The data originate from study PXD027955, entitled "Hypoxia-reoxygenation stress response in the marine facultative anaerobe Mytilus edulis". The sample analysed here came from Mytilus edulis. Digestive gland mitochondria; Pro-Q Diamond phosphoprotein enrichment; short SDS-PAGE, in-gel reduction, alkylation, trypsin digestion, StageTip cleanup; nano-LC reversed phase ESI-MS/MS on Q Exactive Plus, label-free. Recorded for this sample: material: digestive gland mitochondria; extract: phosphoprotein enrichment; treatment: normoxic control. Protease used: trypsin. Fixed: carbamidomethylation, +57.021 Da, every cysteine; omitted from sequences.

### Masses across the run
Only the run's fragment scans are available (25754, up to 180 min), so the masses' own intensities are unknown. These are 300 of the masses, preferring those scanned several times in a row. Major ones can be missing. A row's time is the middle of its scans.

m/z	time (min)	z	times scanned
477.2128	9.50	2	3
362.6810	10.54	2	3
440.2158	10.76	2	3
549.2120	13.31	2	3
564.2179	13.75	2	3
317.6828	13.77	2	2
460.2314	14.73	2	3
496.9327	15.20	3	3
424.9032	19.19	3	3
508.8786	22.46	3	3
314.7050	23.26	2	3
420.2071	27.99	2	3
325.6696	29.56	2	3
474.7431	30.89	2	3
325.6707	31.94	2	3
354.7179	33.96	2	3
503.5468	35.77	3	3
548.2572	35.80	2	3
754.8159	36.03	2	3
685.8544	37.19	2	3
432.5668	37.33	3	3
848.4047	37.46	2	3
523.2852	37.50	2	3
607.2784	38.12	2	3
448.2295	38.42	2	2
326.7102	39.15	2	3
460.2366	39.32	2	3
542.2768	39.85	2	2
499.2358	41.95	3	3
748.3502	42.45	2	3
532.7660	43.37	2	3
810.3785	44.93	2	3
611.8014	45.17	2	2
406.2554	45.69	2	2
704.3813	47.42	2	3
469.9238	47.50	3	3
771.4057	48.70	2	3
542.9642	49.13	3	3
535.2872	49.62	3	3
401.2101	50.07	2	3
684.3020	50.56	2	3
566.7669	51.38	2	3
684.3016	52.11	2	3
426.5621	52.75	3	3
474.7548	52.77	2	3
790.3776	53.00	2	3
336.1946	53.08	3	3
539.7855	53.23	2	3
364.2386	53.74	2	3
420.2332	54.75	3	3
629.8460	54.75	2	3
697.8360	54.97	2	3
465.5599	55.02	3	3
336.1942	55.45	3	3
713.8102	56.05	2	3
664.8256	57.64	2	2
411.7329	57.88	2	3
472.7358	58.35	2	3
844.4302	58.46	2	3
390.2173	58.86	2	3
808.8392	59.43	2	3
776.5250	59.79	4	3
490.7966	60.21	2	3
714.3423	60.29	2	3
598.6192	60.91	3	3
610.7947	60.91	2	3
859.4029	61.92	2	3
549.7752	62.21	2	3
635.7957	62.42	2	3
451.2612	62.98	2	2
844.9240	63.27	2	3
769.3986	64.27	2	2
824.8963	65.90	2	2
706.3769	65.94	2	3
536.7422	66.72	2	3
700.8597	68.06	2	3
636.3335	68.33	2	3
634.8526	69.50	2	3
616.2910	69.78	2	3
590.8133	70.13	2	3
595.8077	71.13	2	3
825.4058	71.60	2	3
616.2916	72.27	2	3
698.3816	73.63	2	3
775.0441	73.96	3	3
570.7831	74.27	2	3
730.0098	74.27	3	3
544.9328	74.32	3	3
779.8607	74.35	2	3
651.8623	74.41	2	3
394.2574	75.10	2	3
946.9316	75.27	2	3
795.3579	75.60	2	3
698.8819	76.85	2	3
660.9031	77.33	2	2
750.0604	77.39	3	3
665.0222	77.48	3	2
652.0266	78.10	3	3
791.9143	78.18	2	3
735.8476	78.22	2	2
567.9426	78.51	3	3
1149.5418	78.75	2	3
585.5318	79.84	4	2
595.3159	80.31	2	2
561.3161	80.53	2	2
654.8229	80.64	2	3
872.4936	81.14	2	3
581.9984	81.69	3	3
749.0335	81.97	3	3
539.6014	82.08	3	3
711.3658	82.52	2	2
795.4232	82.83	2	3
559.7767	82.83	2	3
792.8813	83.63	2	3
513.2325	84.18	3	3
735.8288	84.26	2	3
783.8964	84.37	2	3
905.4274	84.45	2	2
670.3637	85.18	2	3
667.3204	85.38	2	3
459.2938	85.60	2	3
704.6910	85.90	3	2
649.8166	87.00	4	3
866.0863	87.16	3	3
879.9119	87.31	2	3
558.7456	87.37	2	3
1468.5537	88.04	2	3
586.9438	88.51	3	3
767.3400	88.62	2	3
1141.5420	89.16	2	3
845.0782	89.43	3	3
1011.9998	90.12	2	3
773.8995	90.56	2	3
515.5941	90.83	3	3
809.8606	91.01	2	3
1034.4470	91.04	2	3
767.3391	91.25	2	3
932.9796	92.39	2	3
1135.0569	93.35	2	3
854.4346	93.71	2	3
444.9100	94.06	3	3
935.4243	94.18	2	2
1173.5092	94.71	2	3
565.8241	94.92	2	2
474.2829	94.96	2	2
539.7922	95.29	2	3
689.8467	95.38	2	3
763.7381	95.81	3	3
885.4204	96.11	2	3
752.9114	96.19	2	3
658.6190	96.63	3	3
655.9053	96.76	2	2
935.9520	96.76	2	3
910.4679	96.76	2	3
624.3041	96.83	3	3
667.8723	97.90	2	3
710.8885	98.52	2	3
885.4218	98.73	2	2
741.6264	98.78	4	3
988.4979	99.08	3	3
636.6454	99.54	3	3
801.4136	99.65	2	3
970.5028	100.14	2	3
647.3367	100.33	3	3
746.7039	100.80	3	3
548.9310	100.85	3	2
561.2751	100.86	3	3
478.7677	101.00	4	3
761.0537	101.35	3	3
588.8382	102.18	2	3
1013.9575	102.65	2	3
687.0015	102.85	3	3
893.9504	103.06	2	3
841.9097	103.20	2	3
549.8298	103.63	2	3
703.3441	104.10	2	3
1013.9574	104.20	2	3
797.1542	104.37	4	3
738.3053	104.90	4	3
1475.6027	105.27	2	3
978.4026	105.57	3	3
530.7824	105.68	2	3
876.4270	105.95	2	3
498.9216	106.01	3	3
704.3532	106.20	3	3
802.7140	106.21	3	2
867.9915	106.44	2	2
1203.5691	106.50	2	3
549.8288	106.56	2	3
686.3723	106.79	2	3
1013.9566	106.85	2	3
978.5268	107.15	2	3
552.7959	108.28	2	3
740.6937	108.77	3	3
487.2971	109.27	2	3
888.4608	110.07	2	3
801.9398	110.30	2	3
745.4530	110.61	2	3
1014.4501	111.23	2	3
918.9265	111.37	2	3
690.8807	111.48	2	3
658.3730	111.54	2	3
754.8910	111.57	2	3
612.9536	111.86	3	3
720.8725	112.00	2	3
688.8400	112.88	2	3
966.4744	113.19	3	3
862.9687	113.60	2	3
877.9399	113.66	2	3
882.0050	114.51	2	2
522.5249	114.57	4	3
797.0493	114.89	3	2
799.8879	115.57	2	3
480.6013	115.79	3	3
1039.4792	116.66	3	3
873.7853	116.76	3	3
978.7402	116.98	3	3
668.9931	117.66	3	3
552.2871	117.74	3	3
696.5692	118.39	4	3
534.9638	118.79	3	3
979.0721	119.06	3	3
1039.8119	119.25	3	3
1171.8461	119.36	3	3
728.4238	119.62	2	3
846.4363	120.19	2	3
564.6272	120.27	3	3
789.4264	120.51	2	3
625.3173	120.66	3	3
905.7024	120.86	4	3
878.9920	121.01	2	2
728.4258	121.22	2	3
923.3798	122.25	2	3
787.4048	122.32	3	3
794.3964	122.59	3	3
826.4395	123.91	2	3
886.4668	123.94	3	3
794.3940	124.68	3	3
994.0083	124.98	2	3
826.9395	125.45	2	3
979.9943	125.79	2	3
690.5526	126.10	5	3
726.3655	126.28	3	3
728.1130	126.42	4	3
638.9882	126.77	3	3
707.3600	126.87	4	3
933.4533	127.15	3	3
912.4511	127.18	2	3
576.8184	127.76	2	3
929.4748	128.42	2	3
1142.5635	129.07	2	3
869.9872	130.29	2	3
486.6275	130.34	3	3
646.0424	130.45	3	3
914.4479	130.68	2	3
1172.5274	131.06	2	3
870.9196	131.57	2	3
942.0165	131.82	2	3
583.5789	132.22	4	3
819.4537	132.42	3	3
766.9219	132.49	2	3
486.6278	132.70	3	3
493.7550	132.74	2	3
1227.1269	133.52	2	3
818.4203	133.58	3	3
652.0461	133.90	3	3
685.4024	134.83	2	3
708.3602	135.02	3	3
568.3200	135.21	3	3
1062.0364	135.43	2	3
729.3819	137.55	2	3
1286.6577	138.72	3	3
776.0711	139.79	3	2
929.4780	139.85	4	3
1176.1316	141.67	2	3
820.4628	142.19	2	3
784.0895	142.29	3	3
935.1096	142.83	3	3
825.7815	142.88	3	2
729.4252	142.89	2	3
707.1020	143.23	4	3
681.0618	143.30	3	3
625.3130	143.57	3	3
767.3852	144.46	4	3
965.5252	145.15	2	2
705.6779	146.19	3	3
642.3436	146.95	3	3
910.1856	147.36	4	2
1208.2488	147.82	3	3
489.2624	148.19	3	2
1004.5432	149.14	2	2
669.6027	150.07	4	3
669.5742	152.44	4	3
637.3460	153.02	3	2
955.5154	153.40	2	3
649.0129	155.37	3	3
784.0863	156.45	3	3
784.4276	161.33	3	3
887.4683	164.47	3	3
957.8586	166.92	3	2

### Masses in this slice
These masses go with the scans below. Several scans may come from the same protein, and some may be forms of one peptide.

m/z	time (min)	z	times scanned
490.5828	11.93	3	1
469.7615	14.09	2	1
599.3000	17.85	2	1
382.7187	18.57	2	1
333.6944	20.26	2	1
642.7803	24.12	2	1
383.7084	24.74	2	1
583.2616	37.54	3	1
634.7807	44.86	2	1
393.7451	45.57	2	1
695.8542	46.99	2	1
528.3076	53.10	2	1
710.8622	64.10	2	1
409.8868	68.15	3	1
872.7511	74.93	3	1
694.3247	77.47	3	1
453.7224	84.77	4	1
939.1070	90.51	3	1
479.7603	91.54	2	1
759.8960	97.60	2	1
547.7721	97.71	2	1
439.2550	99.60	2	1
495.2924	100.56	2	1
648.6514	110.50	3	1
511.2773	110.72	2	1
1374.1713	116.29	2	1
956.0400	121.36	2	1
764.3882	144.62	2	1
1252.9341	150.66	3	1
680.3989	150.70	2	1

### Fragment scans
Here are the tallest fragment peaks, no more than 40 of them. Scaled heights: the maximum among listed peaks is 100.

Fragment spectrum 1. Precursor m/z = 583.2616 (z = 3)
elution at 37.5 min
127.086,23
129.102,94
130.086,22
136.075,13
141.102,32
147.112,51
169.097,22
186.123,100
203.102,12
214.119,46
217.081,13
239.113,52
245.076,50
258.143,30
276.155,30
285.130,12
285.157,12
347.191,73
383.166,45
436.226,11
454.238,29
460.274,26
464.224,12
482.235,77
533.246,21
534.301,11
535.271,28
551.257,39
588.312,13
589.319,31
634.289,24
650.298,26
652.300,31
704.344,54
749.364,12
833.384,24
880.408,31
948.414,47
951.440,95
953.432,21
Fragment assignments:
mz,ion
147.112,y1+
276.155,y2+
347.191,y3+
460.274,y4+
589.319,y5+
704.344,y6+
833.384,y7+
948.414,y8+
239.113,b2+
383.166,b4+
482.235,b5+
129.102,y1-H2O+
130.086,y1-NH3+
258.143,y2-H2O+
464.224,b5-H2O+
551.257,b6-H2O+
652.300,b7-H2O+
454.238,a5+
217.081,int(ED-CO)
245.076,int(ED)
Top hit: HTSGVSTEDEDEIAEK picked at isotope +1 (99%)
Protein: ABCC9 (MEDL_63828, A0A8S3VBW3)

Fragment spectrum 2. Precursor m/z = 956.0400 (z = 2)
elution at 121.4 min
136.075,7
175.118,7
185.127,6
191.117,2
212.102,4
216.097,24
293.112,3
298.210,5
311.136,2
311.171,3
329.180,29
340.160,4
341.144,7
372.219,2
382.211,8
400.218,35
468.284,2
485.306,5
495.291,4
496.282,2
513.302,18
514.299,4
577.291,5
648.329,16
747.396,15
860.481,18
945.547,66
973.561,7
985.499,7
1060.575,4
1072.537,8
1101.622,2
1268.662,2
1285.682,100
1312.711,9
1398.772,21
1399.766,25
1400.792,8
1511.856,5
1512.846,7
Fragment assignments:
mz,ion
175.118,y1+
945.547,y9+
1060.575,y10+
1285.682,y12+
1398.772,y13+
1511.856,y14+
216.097,b2+
329.180,b3+
400.218,b4+
513.302,b5+
1268.662,y12-NH3+
311.171,b3-H2O+
382.211,b4-H2O+
495.291,b5-H2O+
485.306,a5+
185.127,int(LA)
298.210,int(LAI)
341.144,int(PQD)
1399.766,y13+ 13C
1512.846,y14+ 13C
Top hit: SQLAIIPQDPVLFAGSVR (90%)
Protein: ABCC9 (MEDL_63828, A0A8S3VBW3)

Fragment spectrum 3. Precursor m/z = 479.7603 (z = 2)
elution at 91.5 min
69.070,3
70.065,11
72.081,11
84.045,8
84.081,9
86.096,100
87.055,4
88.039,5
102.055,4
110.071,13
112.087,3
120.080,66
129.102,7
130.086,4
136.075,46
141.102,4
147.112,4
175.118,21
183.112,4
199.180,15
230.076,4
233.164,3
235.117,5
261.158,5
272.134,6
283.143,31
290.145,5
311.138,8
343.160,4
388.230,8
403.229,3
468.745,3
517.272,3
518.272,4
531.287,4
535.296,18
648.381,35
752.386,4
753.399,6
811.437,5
Fragment assignments:
mz,ion
175.118,y1+
388.230,y3+
535.296,y4+
648.381,y5+
811.437,y6+
311.138,b2+
272.134,y2-NH3+
518.272,y4-NH3+
283.143,a2+
233.164,int(LF-CO)
261.158,int(LF)
72.081,immonium V
86.096,immonium L/I
87.055,immonium N
112.087,immonium R-NH3
120.080,immonium F
136.075,immonium Y
Top hit: FYLFVNR (99%)
Protein: Transmembrane protein 186 (MEDL_3228, A0A8S3PZ74)

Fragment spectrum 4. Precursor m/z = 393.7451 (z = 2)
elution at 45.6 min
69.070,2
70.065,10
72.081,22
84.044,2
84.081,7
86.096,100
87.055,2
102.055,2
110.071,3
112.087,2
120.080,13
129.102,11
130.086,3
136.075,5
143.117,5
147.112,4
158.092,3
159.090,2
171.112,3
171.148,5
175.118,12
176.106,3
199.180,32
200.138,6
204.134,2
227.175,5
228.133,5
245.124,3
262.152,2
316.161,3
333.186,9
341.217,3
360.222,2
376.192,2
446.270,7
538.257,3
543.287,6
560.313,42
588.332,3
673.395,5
Fragment assignments:
mz,ion
175.118,y1+
262.152,y2+
333.186,y3+
446.270,y4+
560.313,y5+
673.395,y6+
227.175,b2+
341.217,b3+
158.092,y1-NH3+
245.124,y2-NH3+
316.161,y3-NH3+
543.287,y5-NH3+
199.180,a2+
200.138,int(IN-CO)
228.133,int(IN)
86.096,immonium L/I
87.055,immonium N
112.087,immonium R-NH3
Top hit: LINIASR (99%)
Protein: Large ribosomal subunit protein bL17m (MEDL_42786, A0A8S3TEI0)

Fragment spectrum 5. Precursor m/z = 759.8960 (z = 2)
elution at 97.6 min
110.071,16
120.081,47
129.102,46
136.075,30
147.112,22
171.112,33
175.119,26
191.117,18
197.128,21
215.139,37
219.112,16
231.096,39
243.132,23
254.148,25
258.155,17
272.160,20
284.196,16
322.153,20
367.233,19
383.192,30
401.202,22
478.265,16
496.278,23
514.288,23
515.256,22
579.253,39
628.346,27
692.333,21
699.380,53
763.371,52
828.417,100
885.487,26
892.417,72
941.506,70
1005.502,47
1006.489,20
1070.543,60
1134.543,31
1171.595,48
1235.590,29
Fragment assignments:
mz,ion
175.119,y1+
322.153,y2+
579.253,y4+
692.333,y5+
763.371,y6+
892.417,y7+
1005.502,y8+
1134.543,y9+
1235.590,y10+
171.112,b2+
284.196,b3+
514.288,b5+
258.155,y2-CH4SO+
515.256,y4-CH4SO+
699.380,y6-CH4SO+
828.417,y7-CH4SO+
941.506,y8-CH4SO+
1070.543,y9-CH4SO+
1171.595,y10-CH4SO+
367.233,b4-H2O+
496.278,b5-H2O+
254.148,int(GLT-H2O)
272.160,int(GLT)
401.202,int(GLTE)
Top hit: LGLTEIEAIQEM[Oxidation]R (99%)
Protein: E2.7.3.3 (MEDL_52161, A0A8S3U7C5)

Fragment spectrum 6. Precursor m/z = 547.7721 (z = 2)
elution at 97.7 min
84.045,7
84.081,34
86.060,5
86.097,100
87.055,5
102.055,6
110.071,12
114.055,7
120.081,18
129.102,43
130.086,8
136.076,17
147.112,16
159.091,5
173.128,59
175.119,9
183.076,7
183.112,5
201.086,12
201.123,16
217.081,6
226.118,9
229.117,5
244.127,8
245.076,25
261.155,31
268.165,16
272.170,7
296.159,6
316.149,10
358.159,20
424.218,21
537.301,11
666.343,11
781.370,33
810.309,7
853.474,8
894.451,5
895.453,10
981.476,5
Fragment assignments:
mz,ion
147.112,y1+
261.155,y2+
424.218,y3+
537.301,y4+
666.343,y5+
781.370,y6+
894.451,y7+
981.476,y8+
114.055,b1+
201.086,b2+
129.102,y1-H2O+
130.086,y1-NH3+
244.127,y2-NH3+
183.076,b2-H2O+
296.159,b3-H2O+
86.060,a1+
173.128,int(SL-CO)
183.112,int(SL-H2O)
201.123,int(SL)
217.081,int(DE-CO)
229.117,int(LD)
245.076,int(DE)
316.149,int(SLD)
358.159,int(LDE)
84.045,immonium E-H2O
84.081,immonium K-NH3
86.097,immonium L/I
87.055,immonium N
102.055,immonium E
136.076,immonium Y
Top hit: [Acetyl]-ASLDELYNK (99%)
Protein: E2.7.3.3 (MEDL_52161, A0A8S3U7C5)

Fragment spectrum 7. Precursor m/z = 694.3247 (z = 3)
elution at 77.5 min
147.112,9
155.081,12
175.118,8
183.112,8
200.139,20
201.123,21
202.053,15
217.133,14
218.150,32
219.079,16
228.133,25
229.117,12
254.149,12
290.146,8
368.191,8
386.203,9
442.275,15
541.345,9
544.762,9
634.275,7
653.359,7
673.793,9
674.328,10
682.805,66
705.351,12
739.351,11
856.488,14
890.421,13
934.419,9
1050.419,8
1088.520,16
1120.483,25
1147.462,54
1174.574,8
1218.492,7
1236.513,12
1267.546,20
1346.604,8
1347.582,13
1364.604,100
Fragment assignments:
mz,ion
147.112,y1+
218.150,y2+
705.351,y6+
934.419,y8+
1120.483,y10+
1267.546,y11+
634.275,y11++
1364.604,y12+
682.805,y12++
739.351,y13++
219.079,b2+
200.139,y2-H2O+
201.123,y2-NH3+
1346.604,y12-H2O+
1347.582,y12-NH3+
673.793,y12-H2O++
155.081,b2-CH4SO+
653.359,b7-CH4SO+
228.133,int(LN)
386.203,int(GTLN)
Top hit: AM[Oxidation]GTLNIPFGENDRESDAK (99%)
Protein: GNAO (MEDL_18185, A0A8S3RAD4)

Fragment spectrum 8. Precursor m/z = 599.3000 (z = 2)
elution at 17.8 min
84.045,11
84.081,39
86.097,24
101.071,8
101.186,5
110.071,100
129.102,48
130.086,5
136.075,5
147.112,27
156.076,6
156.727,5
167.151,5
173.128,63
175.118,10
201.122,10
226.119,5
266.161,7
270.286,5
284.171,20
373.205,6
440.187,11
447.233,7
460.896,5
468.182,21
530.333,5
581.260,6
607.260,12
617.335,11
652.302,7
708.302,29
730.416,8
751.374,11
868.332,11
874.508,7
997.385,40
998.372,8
Fragment assignments:
mz,ion
147.112,y1+
284.171,y2+
447.233,y3+
617.335,y5+
730.416,y6+
468.182,b4+
581.260,b5+
652.302,b6+
751.374,b7+
129.102,y1-H2O+
130.086,y1-NH3+
266.161,y2-H2O+
440.187,a4+
84.045,immonium Q-NH3
84.081,immonium K-NH3
86.097,immonium L/I
101.071,immonium Q
110.071,immonium H
136.075,immonium Y
Top hit: DSQHIAVYHK (90%)
Protein: carnitine O-palmitoyltransferase (MEDL_21585, A0A8S3RGG0)

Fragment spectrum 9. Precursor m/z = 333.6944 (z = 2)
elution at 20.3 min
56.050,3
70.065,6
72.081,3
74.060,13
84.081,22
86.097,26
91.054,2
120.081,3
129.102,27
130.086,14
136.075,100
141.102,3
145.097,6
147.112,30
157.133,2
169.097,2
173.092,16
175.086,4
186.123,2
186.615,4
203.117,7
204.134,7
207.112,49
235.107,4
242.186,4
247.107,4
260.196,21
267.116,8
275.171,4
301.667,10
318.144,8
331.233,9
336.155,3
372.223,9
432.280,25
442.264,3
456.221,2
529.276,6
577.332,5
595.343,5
Fragment assignments: nothing assigned
Top hit: unassigned

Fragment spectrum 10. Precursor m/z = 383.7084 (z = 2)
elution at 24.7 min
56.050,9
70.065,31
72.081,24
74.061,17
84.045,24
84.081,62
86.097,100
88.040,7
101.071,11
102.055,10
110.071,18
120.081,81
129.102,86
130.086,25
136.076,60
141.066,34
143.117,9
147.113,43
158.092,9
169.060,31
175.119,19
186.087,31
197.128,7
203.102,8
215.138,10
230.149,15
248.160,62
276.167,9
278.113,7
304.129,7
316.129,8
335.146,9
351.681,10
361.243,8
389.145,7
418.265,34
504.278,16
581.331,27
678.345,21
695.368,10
Fragment assignments:
mz,ion
147.113,y1+
248.160,y2+
361.243,y3+
418.265,y4+
581.331,y5+
695.368,y6+
186.087,b2+
129.102,y1-H2O+
130.086,y1-NH3+
230.149,y2-H2O+
678.345,y6-NH3+
169.060,b2-NH3+
389.145,b4-NH3+
158.092,a2+
197.128,int(IT-H2O)
215.138,int(IT)
278.113,int(NY)
74.061,immonium T
84.081,immonium K-NH3
86.097,immonium L/I
136.076,immonium Y
Top hit: ANYGITK (99%)
Protein: HNRNPUL1 (MEDL_64913, A0A8S3V861)

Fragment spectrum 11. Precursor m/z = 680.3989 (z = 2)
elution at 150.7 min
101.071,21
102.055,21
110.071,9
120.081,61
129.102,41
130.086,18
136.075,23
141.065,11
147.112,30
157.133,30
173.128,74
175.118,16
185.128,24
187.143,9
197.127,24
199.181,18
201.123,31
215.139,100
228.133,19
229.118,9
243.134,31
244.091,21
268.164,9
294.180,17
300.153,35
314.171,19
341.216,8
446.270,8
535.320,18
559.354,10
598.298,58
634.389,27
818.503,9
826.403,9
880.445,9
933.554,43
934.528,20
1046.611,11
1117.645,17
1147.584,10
Fragment assignments:
mz,ion
147.112,y1+
294.180,y2+
535.320,y4+
634.389,y5+
818.503,y7+
933.554,y8+
1046.611,y9+
1117.645,y10+
243.134,b2+
314.171,b3+
129.102,y1-H2O+
130.086,y1-NH3+
102.055,a1+
215.139,a2+
157.133,int(IA-CO)
185.128,int(IA)
201.123,int(LD-CO)
228.133,int(VQ)
229.118,int(LD)
300.153,int(ALD)
341.216,int(IVQ)
101.071,immonium Q
120.081,immonium F
Top hit: EIALDAIVQLFK (98%)
Protein: GBF1 (MEDL_43724, A0A8S3TAM4)

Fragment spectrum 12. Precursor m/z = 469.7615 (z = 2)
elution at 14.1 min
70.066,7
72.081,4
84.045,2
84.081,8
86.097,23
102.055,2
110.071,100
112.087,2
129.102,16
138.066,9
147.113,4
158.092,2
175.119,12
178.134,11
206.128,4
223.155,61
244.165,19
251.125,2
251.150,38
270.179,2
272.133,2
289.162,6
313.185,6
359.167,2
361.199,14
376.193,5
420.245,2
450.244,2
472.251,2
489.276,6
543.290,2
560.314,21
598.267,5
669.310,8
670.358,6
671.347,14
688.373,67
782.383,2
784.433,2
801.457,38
Fragment assignments:
mz,ion
147.113,y1+
560.314,y4+
688.373,y5+
801.457,y6+
251.150,b2+
129.102,y1-H2O+
543.290,y4-NH3+
670.358,y5-H2O+
671.347,y5-NH3+
784.433,y6-NH3+
361.199,b3-H2O+
223.155,a2+
84.045,immonium E-H2O
84.081,immonium K-NH3
86.097,immonium L/I
102.055,immonium E
110.071,immonium H
112.087,immonium R-NH3
Top hit: HIQQREK (98%)
Protein: Nuclear export mediator factor NEMF homolog,Nuclear export mediator factor NEMF,Nuclear export mediator factor Nemf,Ribosome quality control complex subunit 2 (MEDL_54888, A0A8S3UGQ1)

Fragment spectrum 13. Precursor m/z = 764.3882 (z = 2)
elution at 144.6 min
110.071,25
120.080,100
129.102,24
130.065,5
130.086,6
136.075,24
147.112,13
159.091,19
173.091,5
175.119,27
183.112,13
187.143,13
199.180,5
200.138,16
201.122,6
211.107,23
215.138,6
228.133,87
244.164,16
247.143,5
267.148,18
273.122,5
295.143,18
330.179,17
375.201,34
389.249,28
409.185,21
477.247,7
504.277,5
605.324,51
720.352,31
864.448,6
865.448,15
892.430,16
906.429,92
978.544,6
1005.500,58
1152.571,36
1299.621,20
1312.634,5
Fragment assignments:
mz,ion
175.119,y1+
389.249,y3+
504.277,y4+
605.324,y5+
720.352,y6+
906.429,y7+
1005.500,y8+
1152.571,y9+
228.133,b2+
375.201,b3+
211.107,b2-NH3+
200.138,a2+
187.143,int(IT-CO)
215.138,int(IT)
247.143,int(FV)
267.148,int(FF-CO)
295.143,int(FF)
409.185,int(NFF)
120.080,immonium F
159.091,immonium W
Top hit: LNFFVWDTDITR picked at isotope +1 (99%)
Protein: SLC5A6 (MEDL_31140, A0A8S3SAU9)

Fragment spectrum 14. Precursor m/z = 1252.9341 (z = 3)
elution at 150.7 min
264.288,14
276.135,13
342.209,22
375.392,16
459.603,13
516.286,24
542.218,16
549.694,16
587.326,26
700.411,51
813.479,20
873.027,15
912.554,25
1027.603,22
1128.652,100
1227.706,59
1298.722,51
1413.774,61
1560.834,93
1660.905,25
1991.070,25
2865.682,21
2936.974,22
Fragment assignments:
mz,ion
516.286,y4+
587.326,y5+
700.411,y6+
813.479,y7+
912.554,y8+
1027.603,y9+
1128.652,y10+
1227.706,y11+
1298.722,y12+
1413.774,y13+
1560.834,y14+
276.135,int(QF)
Top hit: EIYCHQTCATDTQNVQFVFDAVTDVIIANNLR picked at isotope +1 (80%); alternatively another sequence or form (20%)
Protein: GNAO (MEDL_18185, A0A8S3RAD4), if the peptide is right

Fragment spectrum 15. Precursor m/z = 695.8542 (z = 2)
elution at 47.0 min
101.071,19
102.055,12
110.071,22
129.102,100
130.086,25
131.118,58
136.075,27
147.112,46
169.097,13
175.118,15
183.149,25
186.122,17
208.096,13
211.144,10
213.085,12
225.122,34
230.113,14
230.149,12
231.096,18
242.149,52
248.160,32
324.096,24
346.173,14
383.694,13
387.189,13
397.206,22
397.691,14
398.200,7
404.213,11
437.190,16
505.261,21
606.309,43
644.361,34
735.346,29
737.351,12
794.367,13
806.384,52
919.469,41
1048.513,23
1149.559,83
Fragment assignments:
mz,ion
147.112,y1+
404.213,y3+
505.261,y4+
606.309,y5+
735.346,y6+
806.384,y7+
919.469,y8+
1048.513,y9+
1149.559,y10+
242.149,b2+
129.102,y1-H2O+
130.086,y1-NH3+
387.189,y3-NH3+
225.122,b2-NH3+
213.085,int(TE-H2O)
230.113,int(QT)
231.096,int(TE)
101.071,immonium Q
102.055,immonium E
Top hit: LQTELAETTQEK (99%)
Protein: BICD (MEDL_60630, A0A8S3V3Q7)

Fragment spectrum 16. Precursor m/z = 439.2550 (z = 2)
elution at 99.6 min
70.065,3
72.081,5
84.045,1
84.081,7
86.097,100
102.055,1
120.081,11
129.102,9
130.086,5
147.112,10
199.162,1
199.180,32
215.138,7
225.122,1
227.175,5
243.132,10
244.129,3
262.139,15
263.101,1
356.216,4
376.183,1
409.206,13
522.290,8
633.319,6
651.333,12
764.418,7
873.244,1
Fragment assignments:
mz,ion
147.112,y1+
262.139,y2+
409.206,y3+
522.290,y4+
651.333,y5+
764.418,y6+
227.175,b2+
356.216,b3+
129.102,y1-H2O+
130.086,y1-NH3+
244.129,y2-H2O+
633.319,y5-H2O+
199.180,a2+
215.138,int(LE-CO)
225.122,int(LE-H2O)
243.132,int(LE)
263.101,int(FD)
376.183,int(LFD)
84.045,immonium E-H2O
84.081,immonium K-NH3
86.097,immonium L/I
102.055,immonium E
120.081,immonium F
Top hit: LLELFDK (99%)
Protein: PIK3AP1 (MEDL_35201, A0A8S3SNU5)

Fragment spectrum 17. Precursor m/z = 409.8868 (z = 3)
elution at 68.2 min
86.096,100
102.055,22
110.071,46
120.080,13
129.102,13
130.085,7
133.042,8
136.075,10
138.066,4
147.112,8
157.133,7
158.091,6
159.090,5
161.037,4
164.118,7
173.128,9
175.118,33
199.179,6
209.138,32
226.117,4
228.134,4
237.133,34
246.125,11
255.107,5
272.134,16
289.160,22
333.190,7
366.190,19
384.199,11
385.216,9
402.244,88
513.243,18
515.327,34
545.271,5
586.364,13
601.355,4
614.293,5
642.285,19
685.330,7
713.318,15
Fragment assignments:
mz,ion
175.118,y1+
289.160,y2+
402.244,y3+
515.327,y4+
586.364,y5+
237.133,b2+
384.199,b3+
513.243,b4+
642.285,b5+
713.318,b6+
158.091,y1-NH3+
272.134,y2-NH3+
385.216,y3-NH3+
366.190,b3-H2O+
209.138,a2+
614.293,a5+
685.330,a6+
228.134,int(LN)
86.096,immonium L/I
102.055,immonium E
110.071,immonium H
120.080,immonium F
Top hit: HVFEEAILNR (99%)
Protein: ABCC9 (MEDL_63828, A0A8S3VBW3)

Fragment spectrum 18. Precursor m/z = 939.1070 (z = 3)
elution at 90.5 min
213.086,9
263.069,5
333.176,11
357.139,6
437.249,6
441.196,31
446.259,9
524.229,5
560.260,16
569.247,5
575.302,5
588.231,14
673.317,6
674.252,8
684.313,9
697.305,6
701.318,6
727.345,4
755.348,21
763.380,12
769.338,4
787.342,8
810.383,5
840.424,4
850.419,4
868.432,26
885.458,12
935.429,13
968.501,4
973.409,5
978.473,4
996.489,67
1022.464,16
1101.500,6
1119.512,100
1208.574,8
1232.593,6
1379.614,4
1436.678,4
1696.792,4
Fragment assignments:
mz,ion
333.176,y3+
446.259,y4+
575.302,y5+
763.380,y7+
935.429,y9+
1022.464,y10+
1119.512,y11+
560.260,y11++
1232.593,y12+
437.249,b4+
684.313,b6+
755.348,b7+
868.432,b8+
996.489,b9+
1208.574,b11+
1436.678,b13+
1696.792,b15+
1101.500,y11-H2O+
850.419,b8-H2O+
978.473,b9-H2O+
968.501,a9+
213.086,int(PD)
263.069,int(DM[Oxidation])
357.139,int(PSGD)
441.196,int(PDLD)
588.231,int(PDLDM[Oxidation])
701.318,int(PDLDM[Oxidation]L)
Top hit: SVIHSCALQPDLDM[Oxidation]LPSGDSTEIGEK (99%)
Protein: ABCC9 (MEDL_63828, A0A8S3VBW3)

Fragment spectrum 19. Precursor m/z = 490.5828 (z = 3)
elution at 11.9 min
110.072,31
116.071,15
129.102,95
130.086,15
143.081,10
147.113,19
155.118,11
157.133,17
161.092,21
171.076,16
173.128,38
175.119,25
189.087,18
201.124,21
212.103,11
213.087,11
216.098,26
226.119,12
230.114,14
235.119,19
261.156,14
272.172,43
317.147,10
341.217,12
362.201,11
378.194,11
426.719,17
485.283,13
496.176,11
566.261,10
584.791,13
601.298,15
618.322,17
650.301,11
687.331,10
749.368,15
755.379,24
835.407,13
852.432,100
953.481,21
Fragment assignments:
mz,ion
147.113,y1+
261.156,y2+
362.201,y3+
618.322,y5+
755.379,y6+
378.194,y6++
953.481,y8+
584.791,y10++
201.124,b2+
426.719,b8++
129.102,y1-H2O+
130.086,y1-NH3+
601.298,y5-NH3+
173.128,a2+
161.092,int(ST-CO)
171.076,int(ST-H2O)
189.087,int(ST)
212.103,int(QT-H2O)
216.098,int(SQ)
230.114,int(QT)
235.119,int(PH)
317.147,int(TSQ)
110.072,immonium H
Top hit: LSTSQTPHQQTNK (99%)
Protein: carnitine O-palmitoyltransferase (MEDL_21585, A0A8S3RGG0)

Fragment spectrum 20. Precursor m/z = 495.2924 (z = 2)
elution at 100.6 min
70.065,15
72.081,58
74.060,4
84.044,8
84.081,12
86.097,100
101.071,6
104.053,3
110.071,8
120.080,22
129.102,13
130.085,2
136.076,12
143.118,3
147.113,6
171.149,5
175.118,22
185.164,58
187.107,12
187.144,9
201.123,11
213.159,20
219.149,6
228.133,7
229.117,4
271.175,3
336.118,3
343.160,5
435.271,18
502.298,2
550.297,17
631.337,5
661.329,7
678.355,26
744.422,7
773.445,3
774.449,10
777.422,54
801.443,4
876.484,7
Fragment assignments:
mz,ion
175.118,y1+
435.271,y3+
550.297,y4+
678.355,y5+
777.422,y6+
876.484,y7+
213.159,b2+
271.175,y2-NH3+
661.329,y5-NH3+
185.164,a2+
228.133,int(VQ)
343.160,int(VQD)
72.081,immonium V
84.044,immonium Q-NH3
86.097,immonium L/I
101.071,immonium Q
120.080,immonium F
Top hit: LVVQDFLR (99%)
Protein: ENTPD5_6 (MEDL_69347, A0A8S3VJL1)

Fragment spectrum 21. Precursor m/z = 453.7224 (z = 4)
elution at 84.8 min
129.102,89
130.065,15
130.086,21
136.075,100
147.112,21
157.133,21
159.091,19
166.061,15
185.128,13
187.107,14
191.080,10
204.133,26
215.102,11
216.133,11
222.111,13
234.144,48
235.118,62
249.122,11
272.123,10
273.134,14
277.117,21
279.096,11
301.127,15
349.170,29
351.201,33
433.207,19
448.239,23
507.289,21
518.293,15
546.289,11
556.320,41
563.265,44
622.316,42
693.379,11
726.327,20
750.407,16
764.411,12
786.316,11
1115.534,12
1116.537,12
Fragment assignments:
mz,ion
147.112,y1+
204.133,y2+
351.201,y3+
507.289,y5+
622.316,y6+
750.407,y7+
1115.534,y10+
129.102,y1-H2O+
130.086,y1-NH3+
187.107,y2-NH3+
448.239,y8-H2O++
272.123,int(DGV)
786.316,int(PHYWSD)
136.075,immonium Y
159.091,immonium W
1116.537,y10+ 13C
Top hit: LPHYWSDYKDGVFGK (99%)
Protein: SLC4A11 (MEDL_31981, A0A8S3SD04)

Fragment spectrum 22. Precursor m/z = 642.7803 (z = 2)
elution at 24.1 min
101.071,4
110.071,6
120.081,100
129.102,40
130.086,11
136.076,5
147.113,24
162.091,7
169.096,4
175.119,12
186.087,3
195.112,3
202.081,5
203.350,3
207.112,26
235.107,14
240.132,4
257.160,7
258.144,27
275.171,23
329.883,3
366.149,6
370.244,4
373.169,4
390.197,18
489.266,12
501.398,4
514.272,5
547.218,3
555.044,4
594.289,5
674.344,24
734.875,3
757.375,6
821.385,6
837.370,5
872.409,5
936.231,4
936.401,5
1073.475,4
Fragment assignments:
mz,ion
147.113,y1+
275.171,y2+
390.197,y3+
489.266,y4+
674.344,y6+
821.385,y7+
936.401,y8+
235.107,b2+
129.102,y1-H2O+
130.086,y1-NH3+
257.160,y2-H2O+
258.144,y2-NH3+
373.169,y3-NH3+
872.409,y8-CH4SO+
547.218,b5-CH4SO+
207.112,a2+
186.087,int(GQ)
202.081,int(SN)
101.071,immonium Q
120.081,immonium F
Top hit: FSNDM[Oxidation]GQVDQK (99%)
Protein: ABCC9 (MEDL_63828, A0A8S3VBW3)

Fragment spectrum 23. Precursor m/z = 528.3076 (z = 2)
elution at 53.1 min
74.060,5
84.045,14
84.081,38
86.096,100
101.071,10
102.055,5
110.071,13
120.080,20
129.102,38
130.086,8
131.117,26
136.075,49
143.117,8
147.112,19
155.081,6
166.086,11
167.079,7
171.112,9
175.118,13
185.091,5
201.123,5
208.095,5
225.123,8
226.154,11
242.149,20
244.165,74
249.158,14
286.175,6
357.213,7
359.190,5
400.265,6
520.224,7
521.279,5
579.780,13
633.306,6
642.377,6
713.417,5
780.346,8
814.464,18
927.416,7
Fragment assignments:
mz,ion
147.112,y1+
244.165,y2+
359.190,y3+
642.377,y6+
713.417,y7+
357.213,y7++
814.464,y8+
242.149,b2+
129.102,y1-H2O+
130.086,y1-NH3+
226.154,y2-H2O+
225.123,b2-NH3+
143.117,int(AV-CO)
171.112,int(AV)
286.175,int(TAL)
74.060,immonium T
84.045,immonium Q-NH3
84.081,immonium K-NH3
86.096,immonium L/I
101.071,immonium Q
Top hit: LQTALAVDPK (99%)
Protein: PIK3AP1 (MEDL_35201, A0A8S3SNU5)

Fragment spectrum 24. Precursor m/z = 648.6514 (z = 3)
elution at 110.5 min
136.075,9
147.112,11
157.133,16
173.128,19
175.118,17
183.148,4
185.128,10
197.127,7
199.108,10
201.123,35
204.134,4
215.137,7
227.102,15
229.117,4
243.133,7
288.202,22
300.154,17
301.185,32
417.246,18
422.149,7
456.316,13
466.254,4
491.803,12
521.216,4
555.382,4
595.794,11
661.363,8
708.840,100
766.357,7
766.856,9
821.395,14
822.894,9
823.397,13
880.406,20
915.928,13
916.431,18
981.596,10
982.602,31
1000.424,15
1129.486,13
Fragment assignments:
mz,ion
175.118,y1+
288.202,y2+
417.246,y3+
595.794,y9++
708.840,y11++
766.357,y12++
822.894,y13++
880.406,y14++
915.928,y15++
185.128,b2+
300.154,b3+
157.133,a2+
199.108,int(PE-CO)
201.123,int(DL-CO)
215.137,int(EI-CO)
227.102,int(PE)
229.117,int(DL)
243.133,int(EI)
766.856,y12++ 13C
823.397,y13++ 13C
916.431,y15++ 13C
Top hit: LADLDPEMEREIDELR (99%)
Protein: STK3 (MEDL_51268, A0A8S3UD86)

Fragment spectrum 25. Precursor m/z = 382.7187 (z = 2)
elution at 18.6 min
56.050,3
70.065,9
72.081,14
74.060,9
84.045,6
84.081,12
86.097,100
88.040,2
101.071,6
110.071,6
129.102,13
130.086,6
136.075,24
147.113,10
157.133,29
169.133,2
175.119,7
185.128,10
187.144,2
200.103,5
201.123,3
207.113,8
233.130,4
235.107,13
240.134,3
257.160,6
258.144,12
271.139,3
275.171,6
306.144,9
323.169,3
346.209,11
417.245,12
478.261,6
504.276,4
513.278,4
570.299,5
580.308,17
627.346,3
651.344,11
Fragment assignments:
mz,ion
147.113,y1+
275.171,y2+
346.209,y3+
417.245,y4+
580.308,y5+
651.344,y6+
185.128,b2+
129.102,y1-H2O+
130.086,y1-NH3+
257.160,y2-H2O+
258.144,y2-NH3+
157.133,a2+
200.103,int(AQ)
207.113,int(AY-CO)
235.107,int(AY)
271.139,int(AAQ)
306.144,int(AYA)
84.045,immonium Q-NH3
84.081,immonium K-NH3
86.097,immonium L/I
101.071,immonium Q
136.075,immonium Y
Top hit: LAYAAQK (99%)
Protein: ABCC9 (MEDL_63828, A0A8S3VBW3)

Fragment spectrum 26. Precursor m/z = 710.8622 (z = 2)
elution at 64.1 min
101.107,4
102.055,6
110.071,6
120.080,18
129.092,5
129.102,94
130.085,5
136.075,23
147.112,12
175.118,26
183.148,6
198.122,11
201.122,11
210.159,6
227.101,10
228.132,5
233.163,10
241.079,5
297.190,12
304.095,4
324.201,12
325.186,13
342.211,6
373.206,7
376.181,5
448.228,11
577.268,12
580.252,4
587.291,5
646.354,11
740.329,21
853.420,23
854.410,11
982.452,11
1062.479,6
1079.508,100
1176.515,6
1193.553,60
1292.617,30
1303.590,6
Fragment assignments:
mz,ion
175.118,y1+
448.228,y3+
577.268,y4+
740.329,y5+
853.420,y6+
982.452,y7+
1079.508,y8+
1193.553,y9+
1292.617,y10+
342.211,b3+
1062.479,y8-NH3+
1176.515,y9-NH3+
210.159,b2-H2O+
324.201,b3-H2O+
325.186,b3-NH3+
101.107,a1+
227.101,int(PE)
102.055,immonium E
136.075,immonium Y
Top hit: KVNPELYESWR (99%)
Protein: ABCC9 (MEDL_63828, A0A8S3VBW3)

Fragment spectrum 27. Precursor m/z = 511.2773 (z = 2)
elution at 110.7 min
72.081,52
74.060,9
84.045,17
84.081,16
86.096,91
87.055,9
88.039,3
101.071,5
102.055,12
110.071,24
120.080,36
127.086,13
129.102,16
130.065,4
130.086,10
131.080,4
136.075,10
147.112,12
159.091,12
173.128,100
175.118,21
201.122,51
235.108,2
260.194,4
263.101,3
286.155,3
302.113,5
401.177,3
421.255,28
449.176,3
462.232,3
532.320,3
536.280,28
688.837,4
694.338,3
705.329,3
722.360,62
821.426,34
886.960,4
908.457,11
Fragment assignments:
mz,ion
175.118,y1+
421.255,y3+
536.280,y4+
722.360,y5+
821.426,y6+
201.122,b2+
705.329,y5-NH3+
173.128,a2+
235.108,int(DF-CO)
263.101,int(DF)
286.155,int(VW)
302.113,int(WD)
72.081,immonium V
86.096,immonium L/I
88.039,immonium D
120.080,immonium F
159.091,immonium W
Top hit: SLVWDFVR (99%)
Protein: Aminopeptidase (MEDL_44751, A0A8S3TTA0)

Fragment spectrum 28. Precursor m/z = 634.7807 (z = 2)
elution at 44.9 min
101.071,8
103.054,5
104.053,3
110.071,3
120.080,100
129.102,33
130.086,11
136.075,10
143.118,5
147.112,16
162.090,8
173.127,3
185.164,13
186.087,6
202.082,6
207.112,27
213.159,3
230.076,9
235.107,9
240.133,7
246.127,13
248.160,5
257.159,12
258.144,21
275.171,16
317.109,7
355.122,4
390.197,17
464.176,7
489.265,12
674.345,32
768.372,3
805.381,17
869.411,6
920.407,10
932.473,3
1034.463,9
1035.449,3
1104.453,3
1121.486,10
Against scan 22, this peptide measures about 16.00 Da lighter. Recurring here: scan 22's b2+, y1+, y2+, y3+, y4+ and y6+. Moved by the same mass: that scan's y7+ to 805.381, y8+ to 920.407.
Fragment assignments:
mz,ion
147.112,y1+
275.171,y2+
390.197,y3+
489.265,y4+
674.345,y6+
805.381,y7+
920.407,y8+
1034.463,y9+
1121.486,y10+
235.107,b2+
464.176,b4+
129.102,y1-H2O+
130.086,y1-NH3+
257.159,y2-H2O+
258.144,y2-NH3+
207.112,a2+
186.087,int(GQ)
202.082,int(SN)
230.076,int(ND)
317.109,int(SND)
101.071,immonium Q
104.053,immonium M
120.080,immonium F
Top hit: FSNDMGQVDQK (99%)
Protein: ABCC9 (MEDL_63828, A0A8S3VBW3)

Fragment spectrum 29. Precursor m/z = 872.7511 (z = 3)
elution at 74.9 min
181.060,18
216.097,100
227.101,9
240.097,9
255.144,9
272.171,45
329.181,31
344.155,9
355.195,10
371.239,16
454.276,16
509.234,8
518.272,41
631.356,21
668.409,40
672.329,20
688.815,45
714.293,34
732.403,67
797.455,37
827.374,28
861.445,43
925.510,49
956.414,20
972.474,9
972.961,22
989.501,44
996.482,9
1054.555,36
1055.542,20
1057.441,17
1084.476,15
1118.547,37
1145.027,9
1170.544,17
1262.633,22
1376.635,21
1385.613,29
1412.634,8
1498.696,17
Fragment assignments:
mz,ion
272.171,y2+
371.239,y3+
518.272,y4+
631.356,y5+
732.403,y6+
861.445,y7+
989.501,y8+
1118.547,y9+
972.961,y16++
216.097,b2+
329.181,b3+
672.329,b6+
1385.613,b12+
1498.696,b13+
255.144,y2-NH3+
454.276,y4-CH4SO+
668.409,y6-CH4SO+
925.510,y8-CH4SO+
972.474,y8-NH3+
1054.555,y9-CH4SO+
227.101,int(PE)
344.155,int(SQQ)
355.195,int(PEK)
714.293,int(PEKEDD)
Top hit: SQLSQQPEKEDDIEQETIM[Oxidation]VPR (99%)
Protein: Large ribosomal subunit protein bL19m (MEDL_9361, A0A8S3QL13)

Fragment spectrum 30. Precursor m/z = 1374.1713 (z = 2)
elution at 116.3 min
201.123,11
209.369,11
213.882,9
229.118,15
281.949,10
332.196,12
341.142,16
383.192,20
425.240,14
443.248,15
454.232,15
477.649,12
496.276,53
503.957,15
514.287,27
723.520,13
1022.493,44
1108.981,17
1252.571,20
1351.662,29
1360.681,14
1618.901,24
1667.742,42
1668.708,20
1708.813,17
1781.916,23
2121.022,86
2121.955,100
Fragment assignments:
mz,ion
332.196,y3+
1022.493,y10+
1252.571,y12+
1351.662,y13+
1667.742,y16+
229.118,b2+
443.248,b4+
514.287,b5+
425.240,b4-H2O+
496.276,b5-H2O+
1708.813,b16-NH3+
201.123,a2+
454.232,int(LPDQ)
Top hit: EVITALPDQLNSDVTEGGENFSVGQK (90%)
Protein: ABCC9 (MEDL_63828, A0A8S3VBW3)

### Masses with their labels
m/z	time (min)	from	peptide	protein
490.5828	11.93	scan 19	LSTSQTPHQQTNK	carnitine O-palmitoyltransferase (A0A8S3RGG0)
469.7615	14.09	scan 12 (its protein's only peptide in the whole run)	HIQQREK	Nuclear export mediator factor NEMF homolog,Nuclear export mediator factor NEMF,Nuclear export mediator factor Nemf,Ribosome quality control complex subunit 2 (A0A8S3UGQ1) (rests on one peptide)
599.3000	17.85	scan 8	DSQHIAVYHK	carnitine O-palmitoyltransferase (A0A8S3RGG0)
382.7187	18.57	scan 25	LAYAAQK	ABCC9 (A0A8S3VBW3)
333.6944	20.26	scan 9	unknown	-
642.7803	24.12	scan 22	FSNDM[Oxidation]GQVDQK	ABCC9 (A0A8S3VBW3)
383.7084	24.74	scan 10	ANYGITK	HNRNPUL1 (A0A8S3V861)
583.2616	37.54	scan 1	HTSGVSTEDEDEIAEK picked at isotope +1	ABCC9 (A0A8S3VBW3)
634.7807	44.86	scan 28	FSNDMGQVDQK	ABCC9 (A0A8S3VBW3)
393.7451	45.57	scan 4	LINIASR	Large ribosomal subunit protein bL17m (A0A8S3TEI0)
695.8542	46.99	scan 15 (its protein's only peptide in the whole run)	LQTELAETTQEK	BICD (A0A8S3V3Q7) (rests on one peptide)
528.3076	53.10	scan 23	LQTALAVDPK	PIK3AP1 (A0A8S3SNU5)
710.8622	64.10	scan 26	KVNPELYESWR	ABCC9 (A0A8S3VBW3)
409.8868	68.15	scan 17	HVFEEAILNR	ABCC9 (A0A8S3VBW3)
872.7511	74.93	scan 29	SQLSQQPEKEDDIEQETIM[Oxidation]VPR	Large ribosomal subunit protein bL19m (A0A8S3QL13)
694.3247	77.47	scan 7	AM[Oxidation]GTLNIPFGENDRESDAK	GNAO (A0A8S3RAD4)
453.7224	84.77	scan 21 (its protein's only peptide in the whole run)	LPHYWSDYKDGVFGK	SLC4A11 (A0A8S3SD04) (rests on one peptide)
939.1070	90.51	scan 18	SVIHSCALQPDLDM[Oxidation]LPSGDSTEIGEK	ABCC9 (A0A8S3VBW3)
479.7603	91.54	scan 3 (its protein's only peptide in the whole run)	FYLFVNR	Transmembrane protein 186 (A0A8S3PZ74) (rests on one peptide)
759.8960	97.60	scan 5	LGLTEIEAIQEM[Oxidation]R	E2.7.3.3 (A0A8S3U7C5)
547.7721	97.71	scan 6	[Acetyl]-ASLDELYNK	E2.7.3.3 (A0A8S3U7C5)
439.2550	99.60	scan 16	LLELFDK	PIK3AP1 (A0A8S3SNU5)
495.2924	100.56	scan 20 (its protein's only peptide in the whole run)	LVVQDFLR	ENTPD5_6 (A0A8S3VJL1) (rests on one peptide)
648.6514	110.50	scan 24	LADLDPEMEREIDELR	STK3 (A0A8S3UD86)
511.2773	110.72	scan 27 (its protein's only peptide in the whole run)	SLVWDFVR	Aminopeptidase (A0A8S3TTA0) (rests on one peptide)
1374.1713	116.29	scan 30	EVITALPDQLNSDVTEGGENFSVGQK	ABCC9 (A0A8S3VBW3)
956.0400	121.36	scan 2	SQLAIIPQDPVLFAGSVR	ABCC9 (A0A8S3VBW3)
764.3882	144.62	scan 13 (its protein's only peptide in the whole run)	LNFFVWDTDITR picked at isotope +1	SLC5A6 (A0A8S3SAU9) (rests on one peptide)
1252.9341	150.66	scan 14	EIYCHQTCATDTQNVQFVFDAVTDVIIANNLR picked at isotope +1 (uncertain)	GNAO (A0A8S3RAD4), if the peptide is right
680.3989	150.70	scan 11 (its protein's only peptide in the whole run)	EIALDAIVQLFK	GBF1 (A0A8S3TAM4) (rests on one peptide)

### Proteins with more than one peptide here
- Scans 1, 2, 17, 18, 22, 25, 26, 28 and 30: 8 peptides of ABCC9 (MEDL_63828, A0A8S3VBW3). These scans cover residues 668-683, 760-766, 791-816, 857-866, 909-919, 1165-1175, 1458-1475 and 1500-1525 of its 1622 residues.
- Scans 5 and 6: 2 peptides of E2.7.3.3 (MEDL_52161, A0A8S3U7C5). These scans cover residues 2-10 and 323-335 of its 352 residues.
- Scans 8 and 19: 2 peptides of carnitine O-palmitoyltransferase (MEDL_21585, A0A8S3RGG0). These scans cover residues 270-279 and 642-654 of its 728 residues.
- Scans 16 and 23: 2 peptides of PIK3AP1 (MEDL_35201, A0A8S3SNU5). These scans cover residues 99-108 and 271-277 of its 783 residues.